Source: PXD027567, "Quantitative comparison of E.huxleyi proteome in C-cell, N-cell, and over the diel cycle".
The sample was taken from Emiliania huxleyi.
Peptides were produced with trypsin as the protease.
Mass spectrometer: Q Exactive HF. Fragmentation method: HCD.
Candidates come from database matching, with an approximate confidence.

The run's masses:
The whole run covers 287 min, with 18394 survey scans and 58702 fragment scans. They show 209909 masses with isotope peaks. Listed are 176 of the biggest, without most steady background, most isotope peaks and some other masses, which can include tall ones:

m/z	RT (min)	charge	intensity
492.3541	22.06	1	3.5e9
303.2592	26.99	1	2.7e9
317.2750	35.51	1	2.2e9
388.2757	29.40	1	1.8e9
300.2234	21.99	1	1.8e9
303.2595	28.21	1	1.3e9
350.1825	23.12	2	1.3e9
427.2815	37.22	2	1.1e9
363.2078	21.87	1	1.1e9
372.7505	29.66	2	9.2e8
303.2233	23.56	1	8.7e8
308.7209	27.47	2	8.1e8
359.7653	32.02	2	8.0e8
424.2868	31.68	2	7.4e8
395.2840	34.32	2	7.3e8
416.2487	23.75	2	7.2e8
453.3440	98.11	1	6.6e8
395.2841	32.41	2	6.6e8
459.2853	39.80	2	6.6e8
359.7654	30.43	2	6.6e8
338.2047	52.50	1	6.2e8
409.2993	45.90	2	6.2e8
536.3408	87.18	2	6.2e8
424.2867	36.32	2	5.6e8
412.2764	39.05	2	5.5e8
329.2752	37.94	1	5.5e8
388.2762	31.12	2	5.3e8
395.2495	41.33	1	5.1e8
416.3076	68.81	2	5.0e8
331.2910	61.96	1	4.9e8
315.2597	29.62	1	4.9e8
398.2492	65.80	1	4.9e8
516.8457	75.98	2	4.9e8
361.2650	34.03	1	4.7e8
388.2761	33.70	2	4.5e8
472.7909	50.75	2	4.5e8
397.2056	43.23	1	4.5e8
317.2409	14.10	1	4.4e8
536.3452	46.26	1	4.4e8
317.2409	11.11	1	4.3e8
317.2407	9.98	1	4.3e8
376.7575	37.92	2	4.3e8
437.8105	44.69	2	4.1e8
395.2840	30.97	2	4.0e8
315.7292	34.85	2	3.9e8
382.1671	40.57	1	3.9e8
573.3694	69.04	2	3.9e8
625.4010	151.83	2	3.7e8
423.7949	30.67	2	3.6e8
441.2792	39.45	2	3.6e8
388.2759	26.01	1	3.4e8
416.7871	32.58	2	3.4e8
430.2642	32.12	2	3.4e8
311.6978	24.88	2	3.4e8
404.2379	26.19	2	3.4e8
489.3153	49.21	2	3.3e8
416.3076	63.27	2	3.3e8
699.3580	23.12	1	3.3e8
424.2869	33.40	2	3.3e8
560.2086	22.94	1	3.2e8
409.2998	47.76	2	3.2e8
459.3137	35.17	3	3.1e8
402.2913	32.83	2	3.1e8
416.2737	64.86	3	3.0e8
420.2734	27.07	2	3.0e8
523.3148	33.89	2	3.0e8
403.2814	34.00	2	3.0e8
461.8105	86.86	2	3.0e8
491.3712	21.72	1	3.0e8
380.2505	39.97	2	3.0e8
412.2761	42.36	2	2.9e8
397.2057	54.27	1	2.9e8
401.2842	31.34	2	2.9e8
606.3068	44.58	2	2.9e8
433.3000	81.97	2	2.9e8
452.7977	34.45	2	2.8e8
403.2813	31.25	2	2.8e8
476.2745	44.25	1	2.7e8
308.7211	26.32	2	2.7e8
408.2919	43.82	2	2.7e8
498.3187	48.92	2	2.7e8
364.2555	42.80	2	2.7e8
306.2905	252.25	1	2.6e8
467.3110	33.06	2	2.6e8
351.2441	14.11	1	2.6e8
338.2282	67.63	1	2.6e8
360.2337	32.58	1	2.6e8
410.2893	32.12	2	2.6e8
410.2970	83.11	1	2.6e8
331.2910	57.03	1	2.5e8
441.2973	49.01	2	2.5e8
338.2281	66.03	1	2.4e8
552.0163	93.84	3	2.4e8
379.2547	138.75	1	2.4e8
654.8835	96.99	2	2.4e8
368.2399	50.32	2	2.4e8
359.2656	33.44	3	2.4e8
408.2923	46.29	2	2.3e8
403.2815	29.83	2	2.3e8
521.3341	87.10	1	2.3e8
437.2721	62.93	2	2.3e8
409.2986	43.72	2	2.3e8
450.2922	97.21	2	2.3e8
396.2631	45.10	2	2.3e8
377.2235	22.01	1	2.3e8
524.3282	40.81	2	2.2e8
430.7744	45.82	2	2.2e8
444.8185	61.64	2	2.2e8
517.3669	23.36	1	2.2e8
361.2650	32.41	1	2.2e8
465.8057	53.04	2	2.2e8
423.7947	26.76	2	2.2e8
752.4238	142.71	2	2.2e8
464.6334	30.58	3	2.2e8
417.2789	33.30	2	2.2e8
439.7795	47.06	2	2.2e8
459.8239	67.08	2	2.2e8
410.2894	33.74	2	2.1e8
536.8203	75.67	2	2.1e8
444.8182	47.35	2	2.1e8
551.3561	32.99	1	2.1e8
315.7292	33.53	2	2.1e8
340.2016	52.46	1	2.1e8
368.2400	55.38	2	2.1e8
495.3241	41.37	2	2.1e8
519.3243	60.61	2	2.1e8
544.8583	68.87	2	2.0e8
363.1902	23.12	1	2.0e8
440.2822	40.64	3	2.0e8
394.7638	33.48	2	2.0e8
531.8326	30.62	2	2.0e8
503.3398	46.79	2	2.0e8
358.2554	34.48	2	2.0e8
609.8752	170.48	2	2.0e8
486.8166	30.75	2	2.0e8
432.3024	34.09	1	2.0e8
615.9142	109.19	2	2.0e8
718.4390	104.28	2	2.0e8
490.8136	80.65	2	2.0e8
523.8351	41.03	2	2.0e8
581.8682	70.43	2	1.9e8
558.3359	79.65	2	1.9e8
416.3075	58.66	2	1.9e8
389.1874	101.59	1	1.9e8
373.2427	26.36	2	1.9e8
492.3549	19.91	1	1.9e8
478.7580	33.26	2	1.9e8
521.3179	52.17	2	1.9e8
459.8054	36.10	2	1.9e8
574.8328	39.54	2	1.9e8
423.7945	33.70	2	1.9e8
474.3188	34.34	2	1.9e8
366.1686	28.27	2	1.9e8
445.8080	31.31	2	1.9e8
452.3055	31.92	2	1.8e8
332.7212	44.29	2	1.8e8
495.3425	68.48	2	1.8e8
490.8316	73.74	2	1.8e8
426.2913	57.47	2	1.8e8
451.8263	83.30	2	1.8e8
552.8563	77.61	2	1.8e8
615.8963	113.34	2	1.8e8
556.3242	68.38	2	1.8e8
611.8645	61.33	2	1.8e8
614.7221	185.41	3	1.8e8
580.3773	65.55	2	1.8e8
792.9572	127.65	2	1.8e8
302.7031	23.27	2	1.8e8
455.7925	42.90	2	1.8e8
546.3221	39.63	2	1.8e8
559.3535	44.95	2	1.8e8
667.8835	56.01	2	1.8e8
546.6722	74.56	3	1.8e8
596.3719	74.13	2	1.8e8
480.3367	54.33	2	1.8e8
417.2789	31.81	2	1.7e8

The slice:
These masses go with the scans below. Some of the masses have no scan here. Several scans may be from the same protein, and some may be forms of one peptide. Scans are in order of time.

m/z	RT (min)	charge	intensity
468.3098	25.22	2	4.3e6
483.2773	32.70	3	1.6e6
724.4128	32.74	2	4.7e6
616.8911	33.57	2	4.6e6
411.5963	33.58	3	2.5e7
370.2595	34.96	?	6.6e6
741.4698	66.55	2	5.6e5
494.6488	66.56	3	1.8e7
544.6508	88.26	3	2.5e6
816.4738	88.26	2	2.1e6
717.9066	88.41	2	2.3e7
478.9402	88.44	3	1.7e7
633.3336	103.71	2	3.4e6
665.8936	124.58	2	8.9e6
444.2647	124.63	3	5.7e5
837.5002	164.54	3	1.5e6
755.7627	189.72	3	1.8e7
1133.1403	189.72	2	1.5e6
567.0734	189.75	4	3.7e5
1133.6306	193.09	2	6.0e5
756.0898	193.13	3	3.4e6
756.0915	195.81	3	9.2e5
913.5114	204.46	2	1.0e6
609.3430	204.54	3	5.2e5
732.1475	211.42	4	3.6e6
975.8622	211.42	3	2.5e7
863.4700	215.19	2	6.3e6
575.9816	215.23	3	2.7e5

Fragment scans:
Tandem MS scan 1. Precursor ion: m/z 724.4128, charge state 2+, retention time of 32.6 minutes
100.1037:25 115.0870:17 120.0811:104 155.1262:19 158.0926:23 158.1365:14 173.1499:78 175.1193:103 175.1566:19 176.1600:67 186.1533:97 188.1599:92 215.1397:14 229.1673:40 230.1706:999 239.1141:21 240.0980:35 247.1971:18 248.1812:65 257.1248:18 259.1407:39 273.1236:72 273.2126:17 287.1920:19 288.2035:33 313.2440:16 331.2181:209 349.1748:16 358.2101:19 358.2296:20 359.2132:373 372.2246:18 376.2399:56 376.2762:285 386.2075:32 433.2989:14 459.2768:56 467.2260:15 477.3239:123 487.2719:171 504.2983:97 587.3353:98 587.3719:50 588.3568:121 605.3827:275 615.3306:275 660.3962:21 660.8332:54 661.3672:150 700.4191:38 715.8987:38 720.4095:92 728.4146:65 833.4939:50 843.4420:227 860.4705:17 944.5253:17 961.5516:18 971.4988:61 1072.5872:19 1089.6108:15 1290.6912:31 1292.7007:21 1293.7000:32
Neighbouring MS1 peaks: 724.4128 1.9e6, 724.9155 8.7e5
Ranking: {"[TMT6plex]-EQQIDQTK[TMT6plex]": "very high, 99%"}
From: Photosystem I reaction center subunit III (psaF, Q4G3B9)
Fragment ions: 230.17 intact tag, 257.12 int. QQ, 331.22 a1, 359.21 b1, 376.28 y1, 459.28 a2, 477.32 y2, 487.27 b2, 587.34 a3, 587.37 y3-H2O, 588.36 y3-NH3, 605.38 y3, 615.33 b3, 700.42 a4, 715.90 precursor-NH3^2, 720.41 y4, 728.41 b4, 833.49 y5, 843.44 b5, 944.53 y6-NH3, 961.55 y6, 971.50 b6, 1072.59 y7-NH3, 1089.61 y7

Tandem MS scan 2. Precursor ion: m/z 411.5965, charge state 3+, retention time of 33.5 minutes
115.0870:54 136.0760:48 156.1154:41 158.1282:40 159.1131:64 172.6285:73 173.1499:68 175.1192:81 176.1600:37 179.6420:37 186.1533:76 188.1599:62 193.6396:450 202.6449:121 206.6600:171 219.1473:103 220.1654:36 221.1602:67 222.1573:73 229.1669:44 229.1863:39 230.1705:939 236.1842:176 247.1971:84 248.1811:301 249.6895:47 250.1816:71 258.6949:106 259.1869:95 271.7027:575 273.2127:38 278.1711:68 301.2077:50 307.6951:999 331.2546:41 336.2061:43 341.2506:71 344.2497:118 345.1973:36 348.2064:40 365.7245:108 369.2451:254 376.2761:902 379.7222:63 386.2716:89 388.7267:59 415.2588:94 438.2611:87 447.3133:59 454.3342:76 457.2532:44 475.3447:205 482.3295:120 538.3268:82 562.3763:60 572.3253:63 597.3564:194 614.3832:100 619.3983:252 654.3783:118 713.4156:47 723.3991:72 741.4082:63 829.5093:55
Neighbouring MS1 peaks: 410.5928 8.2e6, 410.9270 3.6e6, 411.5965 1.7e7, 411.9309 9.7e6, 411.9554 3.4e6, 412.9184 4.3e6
Ranking: {"[TMT6plex]-RLDGSVK[TMT6plex]": "very high, 99%"}
From: Photosystem I reaction center subunit III (psaF, Q4G3B9)
Fragment ions: 193.64 b1^2, 230.17 intact tag, 250.18 b2^2, 307.70 b3^2, 336.21 b4^2, 376.28 y1, 379.72 b5^2, 386.27 b1, 475.34 y2, 482.33 b2-NH3, 562.38 y3, 597.36 b3-NH3, 614.38 b3, 619.40 y4, 654.38 b4-NH3, 741.41 b5-NH3

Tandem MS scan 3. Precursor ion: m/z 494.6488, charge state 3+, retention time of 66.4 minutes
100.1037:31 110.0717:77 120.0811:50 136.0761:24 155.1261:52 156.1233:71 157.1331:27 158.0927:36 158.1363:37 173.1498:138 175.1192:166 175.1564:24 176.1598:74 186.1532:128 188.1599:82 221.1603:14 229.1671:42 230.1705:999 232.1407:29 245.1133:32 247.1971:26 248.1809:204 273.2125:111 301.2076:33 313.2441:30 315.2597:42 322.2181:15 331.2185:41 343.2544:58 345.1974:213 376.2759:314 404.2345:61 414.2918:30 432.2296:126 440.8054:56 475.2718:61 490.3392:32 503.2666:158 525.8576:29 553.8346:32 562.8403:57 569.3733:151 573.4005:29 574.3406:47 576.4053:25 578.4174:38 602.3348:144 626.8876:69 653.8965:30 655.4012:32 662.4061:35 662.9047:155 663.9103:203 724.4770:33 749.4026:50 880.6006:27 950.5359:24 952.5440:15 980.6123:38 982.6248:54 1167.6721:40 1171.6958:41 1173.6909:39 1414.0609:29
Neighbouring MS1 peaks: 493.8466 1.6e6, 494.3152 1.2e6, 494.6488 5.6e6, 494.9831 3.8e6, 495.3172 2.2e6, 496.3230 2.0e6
Ranking: {"[TMT6plex]-DSAVFK[TMT6plex]K[TMT6plex]": "very high, 99%"}
From: Photosystem I reaction center subunit III (psaF, Q4G3B9)
Fragment ions: 120.08 imm F, 230.17 intact tag, 345.20 b1, 376.28 y1, 404.23 a2, 432.23 b2, 440.81 y3^2, 475.27 a3, 490.34 y4^2, 503.27 b3, 525.86 y5^2, 553.83 b6^2, 569.37 y6^2, 574.34 a4, 602.33 b4, 749.40 b5, 880.60 y3

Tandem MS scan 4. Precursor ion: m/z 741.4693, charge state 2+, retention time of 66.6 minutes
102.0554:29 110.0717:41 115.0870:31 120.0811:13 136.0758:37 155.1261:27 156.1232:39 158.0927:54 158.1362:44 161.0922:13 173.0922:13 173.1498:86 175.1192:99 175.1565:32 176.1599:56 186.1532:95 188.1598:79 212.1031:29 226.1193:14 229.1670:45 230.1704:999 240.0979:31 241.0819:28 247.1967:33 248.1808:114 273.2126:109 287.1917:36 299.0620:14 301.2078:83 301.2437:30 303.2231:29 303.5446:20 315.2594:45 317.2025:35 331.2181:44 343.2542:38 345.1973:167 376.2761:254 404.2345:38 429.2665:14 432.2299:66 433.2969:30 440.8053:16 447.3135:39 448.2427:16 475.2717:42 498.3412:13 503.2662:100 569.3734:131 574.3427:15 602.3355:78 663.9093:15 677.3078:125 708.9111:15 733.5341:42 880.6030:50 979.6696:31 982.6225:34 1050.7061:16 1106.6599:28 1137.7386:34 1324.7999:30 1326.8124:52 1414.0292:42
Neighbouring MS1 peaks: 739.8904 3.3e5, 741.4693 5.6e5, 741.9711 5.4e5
The same neutral mass as scan 3, in a different charge state and at about the same time. Shared peaks include that scan's b1, b2, b3, b4, y1, y3 and y6^2.
Ranking: {"[TMT6plex]-DSAVFK[TMT6plex]K[TMT6plex]": "very high, 99%"}
From: Photosystem I reaction center subunit III (psaF, Q4G3B9)
Fragment ions: 120.08 imm F, 230.17 intact tag, 317.20 a1, 345.20 b1, 376.28 y1, 404.23 a2, 432.23 b2, 475.27 a3, 503.27 b3, 569.37 y6^2, 574.34 a4, 602.34 b4, 733.53 y2, 880.60 y3, 979.67 y4, 1050.71 y5, 1106.66 b6, 1137.74 y6

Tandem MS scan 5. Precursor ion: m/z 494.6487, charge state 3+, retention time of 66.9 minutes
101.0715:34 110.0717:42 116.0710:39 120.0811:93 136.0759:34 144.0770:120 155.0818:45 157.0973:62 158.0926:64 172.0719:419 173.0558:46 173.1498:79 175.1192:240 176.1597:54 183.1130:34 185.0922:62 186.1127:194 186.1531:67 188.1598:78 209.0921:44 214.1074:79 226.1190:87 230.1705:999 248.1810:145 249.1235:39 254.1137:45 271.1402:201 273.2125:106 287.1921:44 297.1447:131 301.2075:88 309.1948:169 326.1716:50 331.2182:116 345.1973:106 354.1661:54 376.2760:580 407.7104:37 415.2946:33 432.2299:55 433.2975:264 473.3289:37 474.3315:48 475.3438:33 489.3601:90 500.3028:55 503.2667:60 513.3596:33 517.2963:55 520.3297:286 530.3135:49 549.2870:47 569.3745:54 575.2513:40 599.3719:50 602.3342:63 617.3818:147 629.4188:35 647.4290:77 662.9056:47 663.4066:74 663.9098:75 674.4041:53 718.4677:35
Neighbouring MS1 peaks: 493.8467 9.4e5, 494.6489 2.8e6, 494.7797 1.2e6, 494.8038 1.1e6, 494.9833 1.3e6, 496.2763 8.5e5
Same neutral mass as scan 4, at another charge and at about the same time. Recurring here: that scan's b1, b2, b3, b4, y1 and y6^2.
Ranking: {"[TMT6plex]-DSAVFK[TMT6plex]K[TMT6plex]": "high, 90%"}
From: Photosystem I reaction center subunit III (psaF, Q4G3B9)
Fragment ions: 120.08 imm F, 230.17 intact tag, 345.20 b1, 376.28 y1, 432.23 b2, 503.27 b3, 569.37 y6^2, 602.33 b4

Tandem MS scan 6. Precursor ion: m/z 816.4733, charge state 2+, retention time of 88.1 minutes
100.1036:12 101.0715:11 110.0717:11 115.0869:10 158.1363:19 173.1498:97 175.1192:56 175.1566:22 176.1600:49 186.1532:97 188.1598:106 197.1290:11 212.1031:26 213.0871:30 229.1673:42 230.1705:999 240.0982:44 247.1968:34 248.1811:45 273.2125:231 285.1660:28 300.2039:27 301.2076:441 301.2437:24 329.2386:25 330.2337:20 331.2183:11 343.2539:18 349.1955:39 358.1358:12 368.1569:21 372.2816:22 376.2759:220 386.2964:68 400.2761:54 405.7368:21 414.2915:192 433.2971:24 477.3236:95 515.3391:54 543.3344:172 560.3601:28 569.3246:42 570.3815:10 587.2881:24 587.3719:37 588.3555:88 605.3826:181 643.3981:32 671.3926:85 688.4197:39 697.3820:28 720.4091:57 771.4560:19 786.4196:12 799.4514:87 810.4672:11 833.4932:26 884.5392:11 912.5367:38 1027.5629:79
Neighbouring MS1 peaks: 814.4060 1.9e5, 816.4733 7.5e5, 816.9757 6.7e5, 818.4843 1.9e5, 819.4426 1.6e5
Against scan 1, this peptide measures about 184.12 Da heavier. Shared peaks include that scan's y1, y2, y3, y4 and y5. Shifted by that mass: scan 1's b1 to 543.33 (b3 here), b2 to 671.39 (b4 here), b3 to 799.45 (b5 here), b4 to 912.54 (b6 here), b5 to 1027.56 (b7 here).
Ranking: {"[TMT6plex]-ALEQQIDQTK[TMT6plex]": "very high, 99%"}
From: Photosystem I reaction center subunit III (psaF, Q4G3B9)
Fragment ions: 101.07 imm Q, 230.17 intact tag, 273.21 a1, 301.21 b1, 376.28 y1, 386.30 a2, 414.29 b2, 477.32 y2, 515.34 a3, 543.33 b3, 587.37 y3-H2O, 588.36 y3-NH3, 605.38 y3, 643.40 a4, 671.39 b4, 720.41 y4, 771.46 a5, 799.45 b5, 833.49 y5, 884.54 a6, 912.54 b6, 1027.56 b7

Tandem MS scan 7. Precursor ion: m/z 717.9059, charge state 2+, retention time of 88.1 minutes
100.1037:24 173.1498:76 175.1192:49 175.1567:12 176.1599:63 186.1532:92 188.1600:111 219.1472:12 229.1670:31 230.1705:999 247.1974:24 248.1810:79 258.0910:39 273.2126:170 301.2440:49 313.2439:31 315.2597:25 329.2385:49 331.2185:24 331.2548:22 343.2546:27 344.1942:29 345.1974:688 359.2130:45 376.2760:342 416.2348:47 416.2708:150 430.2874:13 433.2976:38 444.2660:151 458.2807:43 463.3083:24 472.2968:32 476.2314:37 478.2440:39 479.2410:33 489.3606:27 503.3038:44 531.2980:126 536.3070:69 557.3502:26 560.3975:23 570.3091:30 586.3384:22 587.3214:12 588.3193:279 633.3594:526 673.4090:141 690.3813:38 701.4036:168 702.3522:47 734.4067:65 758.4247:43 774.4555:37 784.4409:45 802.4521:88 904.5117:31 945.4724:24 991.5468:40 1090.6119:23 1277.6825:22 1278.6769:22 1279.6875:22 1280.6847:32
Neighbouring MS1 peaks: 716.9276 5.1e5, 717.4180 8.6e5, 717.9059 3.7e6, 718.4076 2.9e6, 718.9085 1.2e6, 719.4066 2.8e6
Ranking: {"[TMT6plex]-DVSGLTPC[Carbamidomethyl]K[TMT6plex]": "very high, 99%"}
From: Photosystem I reaction center subunit III (psaF, Q4G3B9)
Fragment ions: 230.17 intact tag, 258.09 int. PC[Carbamidomethyl], 345.20 b1, 376.28 y1, 416.27 a2, 444.27 b2, 503.30 a3, 531.30 b3, 536.31 y2, 570.31 b4-H2O, 588.32 b4, 633.36 y3, 673.41 a5, 701.40 b5, 734.41 y4, 774.46 a6, 784.44 b6-H2O, 802.45 b6, 904.51 y6, 991.55 y7, 1090.61 y8

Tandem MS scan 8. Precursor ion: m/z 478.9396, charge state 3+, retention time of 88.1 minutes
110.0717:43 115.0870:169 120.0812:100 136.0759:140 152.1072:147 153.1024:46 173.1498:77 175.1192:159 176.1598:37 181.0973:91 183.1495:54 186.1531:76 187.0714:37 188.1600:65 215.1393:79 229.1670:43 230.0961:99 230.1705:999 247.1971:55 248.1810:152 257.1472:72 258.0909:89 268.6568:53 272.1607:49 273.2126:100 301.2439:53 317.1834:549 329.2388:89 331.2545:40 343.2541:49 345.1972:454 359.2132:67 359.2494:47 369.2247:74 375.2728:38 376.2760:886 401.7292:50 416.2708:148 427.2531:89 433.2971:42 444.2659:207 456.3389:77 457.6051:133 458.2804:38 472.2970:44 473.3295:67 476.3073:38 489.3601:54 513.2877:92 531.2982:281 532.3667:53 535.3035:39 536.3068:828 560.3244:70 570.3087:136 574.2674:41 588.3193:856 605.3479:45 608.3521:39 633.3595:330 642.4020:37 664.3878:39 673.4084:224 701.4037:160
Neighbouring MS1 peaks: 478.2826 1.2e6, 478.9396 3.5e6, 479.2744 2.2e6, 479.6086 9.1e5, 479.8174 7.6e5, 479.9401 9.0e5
Same neutral mass as scan 7, in a different charge state and at about the same time. Shared peaks include that scan's b1, b2, b3, b4, b5, y1, y2 and y3.
Ranking: {"[TMT6plex]-DVSGLTPC[Carbamidomethyl]K[TMT6plex]": "very high, 99%"}
From: Photosystem I reaction center subunit III (psaF, Q4G3B9)
Fragment ions: 215.14 int. LT, 230.10 int. PC[Carbamidomethyl]-CO, 230.17 intact tag, 258.09 int. PC[Carbamidomethyl], 268.66 y2^2, 272.16 int. GLT, 317.18 y3^2, 345.20 b1, 359.25 y1-NH3, 376.28 y1, 416.27 a2, 444.27 b2, 513.29 b3-H2O, 531.30 b3, 536.31 y2, 560.32 a4, 570.31 b4-H2O, 588.32 b4, 633.36 y3, 673.41 a5, 701.40 b5

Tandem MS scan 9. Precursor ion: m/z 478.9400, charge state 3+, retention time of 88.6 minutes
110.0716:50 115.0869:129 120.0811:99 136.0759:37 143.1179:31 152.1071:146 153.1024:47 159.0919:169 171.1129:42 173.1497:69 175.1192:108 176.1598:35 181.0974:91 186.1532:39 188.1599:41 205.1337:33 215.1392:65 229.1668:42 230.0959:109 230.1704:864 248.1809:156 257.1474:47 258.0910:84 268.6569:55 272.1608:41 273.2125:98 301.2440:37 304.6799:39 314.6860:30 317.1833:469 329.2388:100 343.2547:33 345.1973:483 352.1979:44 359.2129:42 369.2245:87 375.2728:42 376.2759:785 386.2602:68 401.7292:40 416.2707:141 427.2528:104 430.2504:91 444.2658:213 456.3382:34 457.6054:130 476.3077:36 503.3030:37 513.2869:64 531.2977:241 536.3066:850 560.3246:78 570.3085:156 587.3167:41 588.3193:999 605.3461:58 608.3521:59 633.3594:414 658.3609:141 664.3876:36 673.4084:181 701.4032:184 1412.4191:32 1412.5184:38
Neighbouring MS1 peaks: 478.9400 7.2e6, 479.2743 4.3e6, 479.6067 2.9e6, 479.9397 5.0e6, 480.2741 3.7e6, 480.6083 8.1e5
Same neutral mass as scan 7, in a different charge state. The peaks in common include scan 7's b1, b2, b3, b4, b5, y1, y2 and y3.
Ranking: {"[TMT6plex]-DVSGLTPC[Carbamidomethyl]K[TMT6plex]": "very high, 99%"}
From: Photosystem I reaction center subunit III (psaF, Q4G3B9)
Fragment ions: 143.12 int. GL-CO, 171.11 int. GL, 215.14 int. LT, 230.10 int. PC[Carbamidomethyl]-CO, 230.17 intact tag, 258.09 int. PC[Carbamidomethyl], 268.66 y2^2, 272.16 int. GLT, 317.18 y3^2, 345.20 b1, 376.28 y1, 416.27 a2, 444.27 b2, 503.30 a3, 513.29 b3-H2O, 531.30 b3, 536.31 y2, 560.32 a4, 570.31 b4-H2O, 588.32 b4, 633.36 y3, 673.41 a5, 701.40 b5

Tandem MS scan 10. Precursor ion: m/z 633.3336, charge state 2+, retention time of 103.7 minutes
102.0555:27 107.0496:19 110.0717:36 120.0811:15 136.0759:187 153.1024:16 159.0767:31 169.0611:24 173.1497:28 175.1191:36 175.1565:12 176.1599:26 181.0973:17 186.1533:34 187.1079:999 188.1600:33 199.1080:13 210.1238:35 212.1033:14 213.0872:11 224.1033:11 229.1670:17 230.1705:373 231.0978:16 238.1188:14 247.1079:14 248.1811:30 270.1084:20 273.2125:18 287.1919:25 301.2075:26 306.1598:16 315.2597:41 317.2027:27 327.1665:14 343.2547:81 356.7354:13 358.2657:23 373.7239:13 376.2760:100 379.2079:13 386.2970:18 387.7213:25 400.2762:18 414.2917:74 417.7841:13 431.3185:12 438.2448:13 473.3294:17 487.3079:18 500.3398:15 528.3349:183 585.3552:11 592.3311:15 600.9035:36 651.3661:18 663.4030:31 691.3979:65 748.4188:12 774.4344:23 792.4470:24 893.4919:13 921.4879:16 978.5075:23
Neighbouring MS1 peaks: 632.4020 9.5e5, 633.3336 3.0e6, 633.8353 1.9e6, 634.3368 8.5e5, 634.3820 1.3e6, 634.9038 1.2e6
Ranking: {"[TMT6plex]-LANYTEGTPA": "very high, 99%"}
From: Photosystem I reaction center subunit III (psaF, Q4G3B9)
Fragment ions: 102.06 imm E, 136.08 imm Y, 159.08 int. GT, 181.10 int. TP-H2O, 187.11 y2, 199.11 int. TP, 213.09 int. TE-H2O, 230.17 intact tag, 231.10 int. TE, 315.26 a1, 327.17 y4-H2O, 343.25 b1, 386.30 a2, 414.29 b2, 500.34 a3, 528.33 b3, 663.40 a4, 691.40 b4, 774.43 b5-H2O, 792.45 b5, 893.49 a6, 921.49 b6, 978.51 b7

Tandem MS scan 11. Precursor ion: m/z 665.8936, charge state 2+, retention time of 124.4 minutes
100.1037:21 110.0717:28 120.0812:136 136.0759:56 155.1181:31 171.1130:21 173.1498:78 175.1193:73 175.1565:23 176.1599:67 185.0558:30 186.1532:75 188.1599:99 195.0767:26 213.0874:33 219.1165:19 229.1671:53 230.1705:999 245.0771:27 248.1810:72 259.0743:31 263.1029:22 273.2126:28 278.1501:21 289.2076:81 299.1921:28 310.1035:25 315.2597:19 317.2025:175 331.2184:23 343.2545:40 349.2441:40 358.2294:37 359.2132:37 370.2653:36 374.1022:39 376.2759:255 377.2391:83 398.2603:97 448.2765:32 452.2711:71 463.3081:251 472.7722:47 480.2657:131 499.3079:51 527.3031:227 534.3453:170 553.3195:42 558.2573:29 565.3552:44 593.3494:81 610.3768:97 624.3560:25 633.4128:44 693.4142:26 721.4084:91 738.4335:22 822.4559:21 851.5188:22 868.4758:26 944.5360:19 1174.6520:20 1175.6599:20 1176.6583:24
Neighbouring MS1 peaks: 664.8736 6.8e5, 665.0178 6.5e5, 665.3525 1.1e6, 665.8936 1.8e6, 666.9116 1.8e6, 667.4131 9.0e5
Ranking: {"[TMT6plex]-SYLQFSK[TMT6plex]": "very high, 99%"}
From: Photosystem I reaction center subunit III (psaF, Q4G3B9)
Fragment ions: 120.08 imm F, 136.08 imm Y, 230.17 intact tag, 289.21 a1, 317.20 b1, 376.28 y1, 452.27 a2, 463.31 y2, 480.27 b2, 565.36 a3, 593.35 b3, 610.38 y3, 693.41 a4, 721.41 b4, 738.43 y4, 851.52 y5, 868.48 b5

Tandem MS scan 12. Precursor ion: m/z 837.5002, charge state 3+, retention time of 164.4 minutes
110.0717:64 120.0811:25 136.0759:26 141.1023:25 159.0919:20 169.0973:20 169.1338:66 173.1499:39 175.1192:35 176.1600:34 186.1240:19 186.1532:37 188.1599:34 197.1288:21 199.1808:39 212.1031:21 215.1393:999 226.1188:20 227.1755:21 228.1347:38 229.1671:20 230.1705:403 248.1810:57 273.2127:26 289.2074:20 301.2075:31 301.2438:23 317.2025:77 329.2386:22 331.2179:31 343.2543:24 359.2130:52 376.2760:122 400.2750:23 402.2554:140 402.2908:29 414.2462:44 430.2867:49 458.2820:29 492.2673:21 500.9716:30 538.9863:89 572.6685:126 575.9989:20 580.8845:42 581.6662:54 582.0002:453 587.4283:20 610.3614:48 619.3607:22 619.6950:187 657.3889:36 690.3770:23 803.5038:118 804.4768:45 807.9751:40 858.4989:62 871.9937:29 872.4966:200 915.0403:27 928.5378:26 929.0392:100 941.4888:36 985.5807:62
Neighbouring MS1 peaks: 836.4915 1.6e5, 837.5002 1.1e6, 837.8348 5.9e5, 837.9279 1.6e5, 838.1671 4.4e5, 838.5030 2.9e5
Ranking: {"[TMT6plex]-K[TMT6plex]TDK[TMT6plex]PNENEIIINVPV": "very high, 99%"}
From: Photosystem I reaction center subunit III (psaF, Q4G3B9)
Fragment ions: 197.13 y2-H2O, 215.14 y2, 230.17 intact tag, 402.26 b3^2, 580.88 b4^2, 587.43 b1, 803.50 b3, 807.98 b8^2, 872.50 b9^2, 929.04 b10^2, 985.58 b11^2

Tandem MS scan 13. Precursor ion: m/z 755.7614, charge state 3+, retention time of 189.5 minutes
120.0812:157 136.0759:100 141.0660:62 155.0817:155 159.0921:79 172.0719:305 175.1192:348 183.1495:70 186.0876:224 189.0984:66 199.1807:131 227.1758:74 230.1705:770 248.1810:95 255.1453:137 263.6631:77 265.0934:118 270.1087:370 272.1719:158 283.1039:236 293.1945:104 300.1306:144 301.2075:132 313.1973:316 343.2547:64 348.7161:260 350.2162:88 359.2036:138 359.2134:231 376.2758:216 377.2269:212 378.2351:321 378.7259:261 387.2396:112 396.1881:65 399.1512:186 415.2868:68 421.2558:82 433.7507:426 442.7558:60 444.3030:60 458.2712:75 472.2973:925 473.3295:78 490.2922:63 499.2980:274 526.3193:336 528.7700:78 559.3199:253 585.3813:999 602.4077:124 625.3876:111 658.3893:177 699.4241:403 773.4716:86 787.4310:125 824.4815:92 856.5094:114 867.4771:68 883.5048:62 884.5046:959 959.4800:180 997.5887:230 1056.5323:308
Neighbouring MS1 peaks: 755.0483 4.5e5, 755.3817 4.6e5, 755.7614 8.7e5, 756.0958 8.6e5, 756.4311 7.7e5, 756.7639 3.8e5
Ranking: {"[TMT6plex]-ELINGQLLVPGDEVTVSPR": "very high, 99%"}
From: Photosystem I reaction center subunit III (psaF, Q4G3B9)
Fragment ions: 155.08 int. PG, 172.07 int. NG, 175.12 y1, 186.09 int. GQ, 199.18 int. LI-CO, 227.18 int. LI, 230.17 intact tag, 255.15 y2-NH3, 270.11 int. PGD, 272.17 y2, 300.13 int. NGQ, 359.20 y3, 359.21 b1, 399.15 int. PGDE, 444.30 a2, 458.27 y4, 472.30 b2, 528.77 y10^2, 559.32 y5, 585.38 b3, 658.39 y6, 699.42 b4, 787.43 y7, 856.51 a6, 867.48 b6-NH3, 884.50 b6, 959.48 y9, 997.59 b7, 1056.53 y10
Another precursor seems to contribute: [TMT6plex]-APQVAGALLDADC[Carbamidomethyl]SEDFVR (3+), giving 421.26 y3, 526.32 b3, 625.39 b4, 824.48 b7

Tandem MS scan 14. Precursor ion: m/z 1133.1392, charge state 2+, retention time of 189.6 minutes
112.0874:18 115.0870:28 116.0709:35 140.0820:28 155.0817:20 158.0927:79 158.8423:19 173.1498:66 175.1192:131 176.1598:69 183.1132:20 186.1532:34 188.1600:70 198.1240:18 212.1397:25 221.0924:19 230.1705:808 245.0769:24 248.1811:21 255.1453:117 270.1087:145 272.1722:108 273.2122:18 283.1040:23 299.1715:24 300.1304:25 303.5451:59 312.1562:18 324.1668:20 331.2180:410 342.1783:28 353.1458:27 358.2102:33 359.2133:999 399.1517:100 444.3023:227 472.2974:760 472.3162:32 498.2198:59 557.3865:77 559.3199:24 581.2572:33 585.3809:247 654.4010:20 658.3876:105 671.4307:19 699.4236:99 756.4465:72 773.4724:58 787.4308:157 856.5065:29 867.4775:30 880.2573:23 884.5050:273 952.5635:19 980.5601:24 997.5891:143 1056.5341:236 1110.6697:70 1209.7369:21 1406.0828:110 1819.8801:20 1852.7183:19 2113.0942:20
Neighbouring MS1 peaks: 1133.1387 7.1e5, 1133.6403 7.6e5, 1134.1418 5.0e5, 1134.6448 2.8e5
The same neutral mass as scan 13, in a different charge state and at about the same time. Shared peaks include that scan's b6, b7, y1, y2, y5, y6, y7 and y10.
Ranking: {"[TMT6plex]-ELINGQLLVPGDEVTVSPR": "very high, 99%"}
From: Photosystem I reaction center subunit III (psaF, Q4G3B9)
Fragment ions: 112.09 imm R-NH3, 155.08 int. PG, 158.09 y1-NH3, 175.12 y1, 230.17 intact tag, 245.08 int. DE, 255.15 y2-NH3, 270.11 int. PGD, 272.17 y2, 299.17 int. GQL, 300.13 int. NGQ, 331.22 a1, 342.18 y3-NH3, 359.21 b1, 399.15 int. PGDE, 444.30 a2, 472.30 b2, 498.22 int. PGDEV, 557.39 a3, 559.32 y5, 585.38 b3, 658.39 y6, 671.43 a4, 699.42 b4, 756.45 b5, 787.43 y7, 856.51 a6, 867.48 b6-NH3, 884.51 b6, 980.56 b7-NH3, 997.59 b7, 1056.53 y10, 1110.67 b8, 1209.74 b9

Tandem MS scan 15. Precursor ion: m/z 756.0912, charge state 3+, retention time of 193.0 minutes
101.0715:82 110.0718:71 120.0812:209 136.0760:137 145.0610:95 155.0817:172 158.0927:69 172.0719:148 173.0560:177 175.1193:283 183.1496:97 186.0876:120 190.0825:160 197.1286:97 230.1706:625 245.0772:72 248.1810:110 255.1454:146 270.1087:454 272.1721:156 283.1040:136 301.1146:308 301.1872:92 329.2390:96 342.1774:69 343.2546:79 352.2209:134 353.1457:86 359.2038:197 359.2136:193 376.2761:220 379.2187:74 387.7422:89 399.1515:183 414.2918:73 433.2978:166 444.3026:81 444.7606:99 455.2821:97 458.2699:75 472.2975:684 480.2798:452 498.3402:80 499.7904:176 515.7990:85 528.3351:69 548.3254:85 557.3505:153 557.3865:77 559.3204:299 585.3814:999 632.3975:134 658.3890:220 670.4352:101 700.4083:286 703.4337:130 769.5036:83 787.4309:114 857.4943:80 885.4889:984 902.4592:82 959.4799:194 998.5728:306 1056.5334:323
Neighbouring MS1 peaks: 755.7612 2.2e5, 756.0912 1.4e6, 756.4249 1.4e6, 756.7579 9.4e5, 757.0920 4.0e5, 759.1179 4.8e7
Relative to scan 14, this peptide measures about 0.99 Da heavier. The peaks in common include that scan's b2, b3, y1, y2, y5, y6, y7 and y10. Moved by the same mass: scan 14's b4 to 700.41, b6 to 885.49, b7 to 998.57.
Ranking: {"[TMT6plex]-ELIN[Deamidated]GQLLVPGDEVTVSPR": "very high, 99%"}
From: Photosystem I reaction center subunit III (psaF, Q4G3B9)
Fragment ions: 101.07 imm Q, 145.06 int. N[Deamidated]G-CO, 155.08 int. PG, 158.09 y1-NH3, 173.06 int. N[Deamidated]G, 175.12 y1, 186.09 int. GQ, 197.13 int. VP, 230.17 intact tag, 245.08 int. DE, 255.15 y2-NH3, 270.11 int. PGD, 272.17 y2, 301.11 int. N[Deamidated]GQ, 342.18 y3-NH3, 359.20 y3, 359.21 b1, 399.15 int. PGDE, 444.30 a2, 458.27 y4, 472.30 b2, 557.39 a3, 559.32 y5, 585.38 b3, 658.39 y6, 700.41 b4, 787.43 y7, 857.49 a6, 885.49 b6, 902.46 y8, 959.48 y9, 998.57 b7, 1056.53 y10

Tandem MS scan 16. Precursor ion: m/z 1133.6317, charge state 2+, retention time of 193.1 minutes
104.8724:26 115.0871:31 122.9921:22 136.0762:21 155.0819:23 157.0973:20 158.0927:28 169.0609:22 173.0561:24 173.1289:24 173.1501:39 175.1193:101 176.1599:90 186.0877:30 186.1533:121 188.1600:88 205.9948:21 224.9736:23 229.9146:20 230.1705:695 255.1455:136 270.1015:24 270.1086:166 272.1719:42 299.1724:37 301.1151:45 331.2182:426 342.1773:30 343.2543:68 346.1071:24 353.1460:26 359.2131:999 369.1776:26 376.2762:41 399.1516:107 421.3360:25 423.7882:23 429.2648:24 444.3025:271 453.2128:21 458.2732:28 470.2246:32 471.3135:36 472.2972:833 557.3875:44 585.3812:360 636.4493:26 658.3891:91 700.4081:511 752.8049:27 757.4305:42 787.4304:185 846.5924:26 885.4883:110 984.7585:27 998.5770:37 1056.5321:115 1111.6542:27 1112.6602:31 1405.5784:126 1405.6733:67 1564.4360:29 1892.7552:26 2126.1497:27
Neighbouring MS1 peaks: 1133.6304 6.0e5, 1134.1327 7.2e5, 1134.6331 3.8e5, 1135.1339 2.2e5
Same neutral mass as scan 15, at another charge and at about the same time. The peaks in common include that scan's b6, b7, y1, y2, y4, y6, y7 and y10.
Ranking: {"[TMT6plex]-ELIN[Deamidated]GQLLVPGDEVTVSPR": "very high, 99%"}
From: Photosystem I reaction center subunit III (psaF, Q4G3B9)
Fragment ions: 155.08 int. PG, 158.09 y1-NH3, 173.06 int. N[Deamidated]G, 175.12 y1, 186.09 int. GQ, 230.17 intact tag, 255.15 y2-NH3, 270.11 int. PGD, 272.17 y2, 299.17 int. GQL, 301.12 int. N[Deamidated]GQ, 331.22 a1, 342.18 y3-NH3, 359.21 b1, 369.18 int. VPGD, 399.15 int. PGDE, 444.30 a2, 458.27 y4, 472.30 b2, 557.39 a3, 585.38 b3, 658.39 y6, 700.41 b4, 757.43 b5, 787.43 y7, 885.49 b6, 998.58 b7, 1056.53 y10, 1111.65 b8, 1112.66 b8 13C

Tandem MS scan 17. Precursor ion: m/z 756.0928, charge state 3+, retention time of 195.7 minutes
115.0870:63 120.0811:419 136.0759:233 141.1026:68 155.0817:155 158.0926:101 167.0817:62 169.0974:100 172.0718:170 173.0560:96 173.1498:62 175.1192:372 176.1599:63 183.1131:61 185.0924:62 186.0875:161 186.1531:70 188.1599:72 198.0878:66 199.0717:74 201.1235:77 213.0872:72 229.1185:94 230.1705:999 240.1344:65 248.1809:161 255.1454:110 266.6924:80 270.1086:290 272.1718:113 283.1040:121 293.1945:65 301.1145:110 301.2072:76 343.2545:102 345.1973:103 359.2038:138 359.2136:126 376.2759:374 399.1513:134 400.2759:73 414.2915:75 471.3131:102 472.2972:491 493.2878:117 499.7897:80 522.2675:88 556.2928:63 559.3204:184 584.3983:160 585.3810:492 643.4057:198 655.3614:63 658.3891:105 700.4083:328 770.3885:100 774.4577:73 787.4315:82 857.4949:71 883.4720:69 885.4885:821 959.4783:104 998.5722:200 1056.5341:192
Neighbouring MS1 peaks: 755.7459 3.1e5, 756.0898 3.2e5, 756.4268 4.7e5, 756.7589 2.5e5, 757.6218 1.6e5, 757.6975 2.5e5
The same precursor as scan 15, but 3 min later. Shared peaks include scan 15's y1, y2, y3, y5, y6, y7, y9 and y10.
Ranking: {"[TMT6plex]-ELIN[Deamidated]GQLLVPGDEVTVSPR": "very high, 99%"}
From: Photosystem I reaction center subunit III (psaF, Q4G3B9)
Fragment ions: 158.09 y1-NH3, 175.12 y1, 230.17 intact tag, 255.15 y2-NH3, 270.11 int. PGD, 272.17 y2, 301.11 int. N[Deamidated]GQ, 359.20 y3, 359.21 b1, 399.15 int. PGDE, 472.30 b2, 559.32 y5, 585.38 b3, 658.39 y6, 700.41 b4, 787.43 y7, 857.49 a6, 885.49 b6, 959.48 y9, 998.57 b7, 1056.53 y10

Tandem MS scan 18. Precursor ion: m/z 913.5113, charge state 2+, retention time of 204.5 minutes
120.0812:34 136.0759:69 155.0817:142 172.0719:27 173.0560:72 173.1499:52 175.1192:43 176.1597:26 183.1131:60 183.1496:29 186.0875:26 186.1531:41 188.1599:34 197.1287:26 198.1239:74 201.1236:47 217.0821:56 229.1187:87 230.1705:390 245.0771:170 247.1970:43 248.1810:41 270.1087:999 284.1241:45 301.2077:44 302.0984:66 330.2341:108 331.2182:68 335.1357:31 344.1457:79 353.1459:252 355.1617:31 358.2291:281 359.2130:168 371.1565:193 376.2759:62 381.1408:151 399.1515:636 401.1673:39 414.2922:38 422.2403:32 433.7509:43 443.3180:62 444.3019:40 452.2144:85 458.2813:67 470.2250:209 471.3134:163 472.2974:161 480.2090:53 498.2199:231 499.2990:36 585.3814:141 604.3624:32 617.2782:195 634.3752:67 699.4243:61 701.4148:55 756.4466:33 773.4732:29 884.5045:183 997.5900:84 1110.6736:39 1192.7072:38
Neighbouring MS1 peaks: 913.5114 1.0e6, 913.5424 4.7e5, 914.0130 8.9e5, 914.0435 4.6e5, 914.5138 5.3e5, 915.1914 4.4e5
Relative to scan 13, this peptide measures about 439.25 Da lighter. Shared peaks include that scan's b1, b2, b3, b4, b6 and b7. Moved by the same mass: that scan's y10 to 617.28 (y6 here).
Ranking: {"[TMT6plex]-ELINGQLLVPGDEVT": "very high, 99%"}
From: Photosystem I reaction center subunit III (psaF, Q4G3B9)
Fragment ions: 201.12 y2-H2O, 230.17 intact tag, 331.22 a1, 359.21 b1, 444.30 a2, 472.30 b2, 585.38 b3, 617.28 y6, 699.42 b4, 756.45 b5, 884.50 b6, 997.59 b7, 1110.67 b8, 1192.71 b9-NH3

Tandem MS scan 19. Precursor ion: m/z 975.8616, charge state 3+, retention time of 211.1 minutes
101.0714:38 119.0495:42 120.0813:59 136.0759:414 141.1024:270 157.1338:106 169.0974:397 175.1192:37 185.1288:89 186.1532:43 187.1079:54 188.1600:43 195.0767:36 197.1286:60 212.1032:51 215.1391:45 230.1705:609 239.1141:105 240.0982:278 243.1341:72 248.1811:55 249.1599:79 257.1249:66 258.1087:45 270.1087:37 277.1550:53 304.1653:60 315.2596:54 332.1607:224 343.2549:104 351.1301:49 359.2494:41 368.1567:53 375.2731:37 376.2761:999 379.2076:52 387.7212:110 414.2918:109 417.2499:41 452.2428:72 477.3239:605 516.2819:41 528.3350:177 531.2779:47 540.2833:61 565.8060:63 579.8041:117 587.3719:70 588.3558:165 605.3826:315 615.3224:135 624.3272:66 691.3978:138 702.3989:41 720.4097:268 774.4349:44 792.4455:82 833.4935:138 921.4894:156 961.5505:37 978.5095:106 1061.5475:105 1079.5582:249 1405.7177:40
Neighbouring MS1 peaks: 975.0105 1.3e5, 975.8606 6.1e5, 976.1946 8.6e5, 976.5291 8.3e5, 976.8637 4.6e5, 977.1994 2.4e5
Relative to scan 6, this peptide measures about 1293.63 Da heavier. The peaks in common include scan 6's y1, y2, y3, y4 and y5.
Ranking: {"[TMT6plex]-LANYTEGTPAYLALEQQIDQTK[TMT6plex]": "very high, 99%"}
From: Photosystem I reaction center subunit III (psaF, Q4G3B9)
Fragment ions: 101.07 imm Q, 136.08 imm Y, 141.10 int. PA-CO, 157.13 int. LA-CO, 169.10 int. PA, 185.13 int. LA, 215.14 int. LE-CO, 230.17 intact tag, 240.10 int. EQ-H2O, 243.13 int. LE, 249.16 int. YL-CO, 257.12 int. QQ, 258.11 int. EQ, 277.16 int. YL, 315.26 a1, 332.16 int. PAY, 343.25 b1, 359.25 y1-NH3, 376.28 y1, 414.29 b2, 417.25 y5^2, 477.32 y2, 516.28 int. PAYLA, 528.34 b3, 587.37 y3-H2O, 588.36 y3-NH3, 605.38 y3, 691.40 b4, 702.40 y4-H2O, 720.41 y4, 774.43 b5-H2O, 792.45 b5, 833.49 y5, 921.49 b6, 961.55 y6, 978.51 b7, 1061.55 b8-H2O, 1079.56 b8

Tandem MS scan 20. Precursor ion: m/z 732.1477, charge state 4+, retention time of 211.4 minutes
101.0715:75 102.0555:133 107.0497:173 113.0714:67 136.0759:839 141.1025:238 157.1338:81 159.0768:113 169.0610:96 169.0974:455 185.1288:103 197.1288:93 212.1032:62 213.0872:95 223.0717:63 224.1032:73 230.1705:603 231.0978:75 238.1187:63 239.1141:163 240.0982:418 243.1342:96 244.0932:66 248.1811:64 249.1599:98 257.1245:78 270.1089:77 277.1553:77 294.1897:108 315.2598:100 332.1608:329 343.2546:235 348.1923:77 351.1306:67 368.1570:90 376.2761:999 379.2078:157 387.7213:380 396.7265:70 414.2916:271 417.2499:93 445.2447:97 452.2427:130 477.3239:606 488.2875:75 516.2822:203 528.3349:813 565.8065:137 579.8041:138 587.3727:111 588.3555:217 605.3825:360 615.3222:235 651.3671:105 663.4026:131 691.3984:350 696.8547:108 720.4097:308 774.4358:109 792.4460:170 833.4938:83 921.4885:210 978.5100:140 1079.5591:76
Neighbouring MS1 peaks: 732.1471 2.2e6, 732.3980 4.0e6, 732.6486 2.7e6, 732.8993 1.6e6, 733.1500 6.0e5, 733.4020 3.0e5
Same neutral mass as scan 19, at another charge and at about the same time. Recurring here: scan 19's b7, b8, y1, y2, y3, y4, y5 and y5^2.
Ranking: {"[TMT6plex]-LANYTEGTPAYLALEQQIDQTK[TMT6plex]": "very high, 99%"}
From: Photosystem I reaction center subunit III (psaF, Q4G3B9)
Fragment ions: 101.07 imm Q, 102.06 imm E, 136.08 imm Y, 141.10 int. PA-CO, 157.13 int. LA-CO, 159.08 int. GT, 169.10 int. PA, 185.13 int. LA, 213.09 int. TE-H2O, 230.17 intact tag, 231.10 int. TE, 243.13 int. LE, 244.09 int. DQ, 249.16 int. YL-CO, 257.12 int. QQ, 277.16 int. YL, 294.19 y3-H2O^2, 315.26 a1, 332.16 int. PAY, 343.25 b1, 348.19 int. AYL, 376.28 y1, 414.29 b2, 417.25 y5^2, 445.24 int. PAYL, 477.32 y2, 516.28 int. PAYLA, 528.33 b3, 587.37 y3-H2O, 588.36 y3-NH3, 605.38 y3, 663.40 a4, 691.40 b4, 720.41 y4, 774.44 b5-H2O, 792.45 b5, 833.49 y5, 921.49 b6, 978.51 b7, 1079.56 b8

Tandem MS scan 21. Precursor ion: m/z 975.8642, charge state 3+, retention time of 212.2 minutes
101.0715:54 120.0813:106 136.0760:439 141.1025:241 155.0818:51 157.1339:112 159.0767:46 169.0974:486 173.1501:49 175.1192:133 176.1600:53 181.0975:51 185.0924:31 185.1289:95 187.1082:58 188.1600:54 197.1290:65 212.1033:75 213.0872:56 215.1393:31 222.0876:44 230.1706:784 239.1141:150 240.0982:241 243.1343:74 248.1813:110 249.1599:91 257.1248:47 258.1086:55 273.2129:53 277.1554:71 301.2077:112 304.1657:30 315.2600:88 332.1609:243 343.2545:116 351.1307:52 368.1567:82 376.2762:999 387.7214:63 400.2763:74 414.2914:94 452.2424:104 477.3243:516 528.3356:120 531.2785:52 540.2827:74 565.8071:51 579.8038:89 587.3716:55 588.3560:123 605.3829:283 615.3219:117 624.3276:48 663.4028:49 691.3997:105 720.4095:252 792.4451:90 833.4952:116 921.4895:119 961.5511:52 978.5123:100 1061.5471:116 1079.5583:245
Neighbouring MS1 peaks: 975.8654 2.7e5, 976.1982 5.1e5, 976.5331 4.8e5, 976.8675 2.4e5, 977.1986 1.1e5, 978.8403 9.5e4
Same precursor as scan 19. Shared peaks include that scan's b7, b8, y1, y2, y3, y4, y5 and y6.
Ranking: {"[TMT6plex]-LANYTEGTPAYLALEQQIDQTK[TMT6plex]": "very high, 99%"}
From: Photosystem I reaction center subunit III (psaF, Q4G3B9)
Fragment ions: 101.07 imm Q, 136.08 imm Y, 141.10 int. PA-CO, 157.13 int. LA-CO, 159.08 int. GT, 169.10 int. PA, 185.13 int. LA, 215.14 int. LE-CO, 230.17 intact tag, 240.10 int. EQ-H2O, 243.13 int. LE, 249.16 int. YL-CO, 257.12 int. QQ, 258.11 int. EQ, 277.16 int. YL, 315.26 a1, 332.16 int. PAY, 343.25 b1, 376.28 y1, 414.29 b2, 477.32 y2, 528.34 b3, 587.37 y3-H2O, 588.36 y3-NH3, 605.38 y3, 663.40 a4, 691.40 b4, 720.41 y4, 792.45 b5, 833.50 y5, 921.49 b6, 961.55 y6, 978.51 b7, 1061.55 b8-H2O, 1079.56 b8

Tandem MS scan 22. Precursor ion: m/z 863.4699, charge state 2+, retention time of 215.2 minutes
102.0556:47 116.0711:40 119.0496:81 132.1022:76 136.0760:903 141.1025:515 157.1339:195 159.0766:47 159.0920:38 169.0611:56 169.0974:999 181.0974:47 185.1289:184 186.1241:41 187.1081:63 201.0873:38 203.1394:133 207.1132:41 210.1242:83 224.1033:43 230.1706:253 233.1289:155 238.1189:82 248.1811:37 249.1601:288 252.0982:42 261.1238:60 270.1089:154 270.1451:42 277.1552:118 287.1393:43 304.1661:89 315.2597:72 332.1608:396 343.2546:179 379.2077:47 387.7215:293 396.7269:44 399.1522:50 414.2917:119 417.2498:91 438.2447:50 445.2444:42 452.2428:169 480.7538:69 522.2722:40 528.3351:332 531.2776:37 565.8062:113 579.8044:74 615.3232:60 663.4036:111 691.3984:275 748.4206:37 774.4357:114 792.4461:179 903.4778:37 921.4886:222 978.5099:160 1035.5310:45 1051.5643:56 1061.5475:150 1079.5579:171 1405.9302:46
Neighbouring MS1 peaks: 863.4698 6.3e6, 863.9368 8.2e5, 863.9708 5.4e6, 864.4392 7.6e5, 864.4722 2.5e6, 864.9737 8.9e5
Relative to scan 10, this peptide measures about 460.27 Da heavier. The peaks in common include scan 10's b1, b2, b3, b4, b5, b6 and b7.
Ranking: {"[TMT6plex]-LANYTEGTPAYLAL": "very high, 99%"}
From: Photosystem I reaction center subunit III (psaF, Q4G3B9)
Fragment ions: 102.06 imm E, 132.10 y1, 136.08 imm Y, 185.13 y2-H2O, 203.14 y2, 230.17 intact tag, 270.15 int. TPA, 315.26 a1, 332.16 int. PAY, 343.25 b1, 414.29 b2, 445.24 int. PAYL, 528.34 b3, 663.40 a4, 691.40 b4, 748.42 y7, 774.44 b5-H2O, 792.45 b5, 903.48 b6-H2O, 921.49 b6, 978.51 b7, 1035.53 y10, 1051.56 a8, 1061.55 b8-H2O, 1079.56 b8

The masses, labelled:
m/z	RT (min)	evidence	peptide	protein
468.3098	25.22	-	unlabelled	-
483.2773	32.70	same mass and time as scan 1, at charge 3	[TMT6plex]-EQQIDQTK[TMT6plex]	psaF
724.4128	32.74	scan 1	[TMT6plex]-EQQIDQTK[TMT6plex]	psaF
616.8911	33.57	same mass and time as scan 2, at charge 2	[TMT6plex]-RLDGSVK[TMT6plex]	psaF
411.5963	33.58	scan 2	[TMT6plex]-RLDGSVK[TMT6plex]	psaF
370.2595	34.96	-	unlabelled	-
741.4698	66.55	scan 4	[TMT6plex]-DSAVFK[TMT6plex]K[TMT6plex]	psaF
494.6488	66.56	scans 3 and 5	[TMT6plex]-DSAVFK[TMT6plex]K[TMT6plex]	psaF
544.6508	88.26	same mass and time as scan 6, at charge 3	[TMT6plex]-ALEQQIDQTK[TMT6plex]	psaF
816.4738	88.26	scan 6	[TMT6plex]-ALEQQIDQTK[TMT6plex]	psaF
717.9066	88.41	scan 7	[TMT6plex]-DVSGLTPC[Carbamidomethyl]K[TMT6plex]	psaF
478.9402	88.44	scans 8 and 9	[TMT6plex]-DVSGLTPC[Carbamidomethyl]K[TMT6plex]	psaF
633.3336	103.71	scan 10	[TMT6plex]-LANYTEGTPA	psaF
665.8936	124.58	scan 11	[TMT6plex]-SYLQFSK[TMT6plex]	psaF
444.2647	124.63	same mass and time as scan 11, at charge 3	[TMT6plex]-SYLQFSK[TMT6plex]	psaF
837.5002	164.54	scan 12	[TMT6plex]-K[TMT6plex]TDK[TMT6plex]PNENEIIINVPV	psaF
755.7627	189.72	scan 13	[TMT6plex]-ELINGQLLVPGDEVTVSPR	psaF
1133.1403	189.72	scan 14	[TMT6plex]-ELINGQLLVPGDEVTVSPR	psaF
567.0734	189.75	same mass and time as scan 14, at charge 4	[TMT6plex]-ELINGQLLVPGDEVTVSPR	psaF
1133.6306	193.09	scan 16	[TMT6plex]-ELIN[Deamidated]GQLLVPGDEVTVSPR	psaF
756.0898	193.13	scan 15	[TMT6plex]-ELIN[Deamidated]GQLLVPGDEVTVSPR	psaF
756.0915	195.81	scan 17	[TMT6plex]-ELIN[Deamidated]GQLLVPGDEVTVSPR	psaF
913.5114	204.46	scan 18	[TMT6plex]-ELINGQLLVPGDEVT	psaF
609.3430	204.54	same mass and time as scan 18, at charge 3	[TMT6plex]-ELINGQLLVPGDEVT	psaF
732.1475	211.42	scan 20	[TMT6plex]-LANYTEGTPAYLALEQQIDQTK[TMT6plex]	psaF
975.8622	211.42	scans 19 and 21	[TMT6plex]-LANYTEGTPAYLALEQQIDQTK[TMT6plex]	psaF
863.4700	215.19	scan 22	[TMT6plex]-LANYTEGTPAYLAL	psaF
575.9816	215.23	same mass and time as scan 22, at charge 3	[TMT6plex]-LANYTEGTPAYLAL	psaF

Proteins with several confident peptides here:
- Scans 1, 2, 3, 4, 5, 6, 7, 8, 9, 10, 11, 12, 13, 14, 15, 16, 17, 18, 19, 20, 21 and 22: 12 peptides of Photosystem I reaction center subunit III (psaF, Q4G3B9). These scans cover residues 24-46, 52-73, 126-148 and 166-184 of its 184 residues.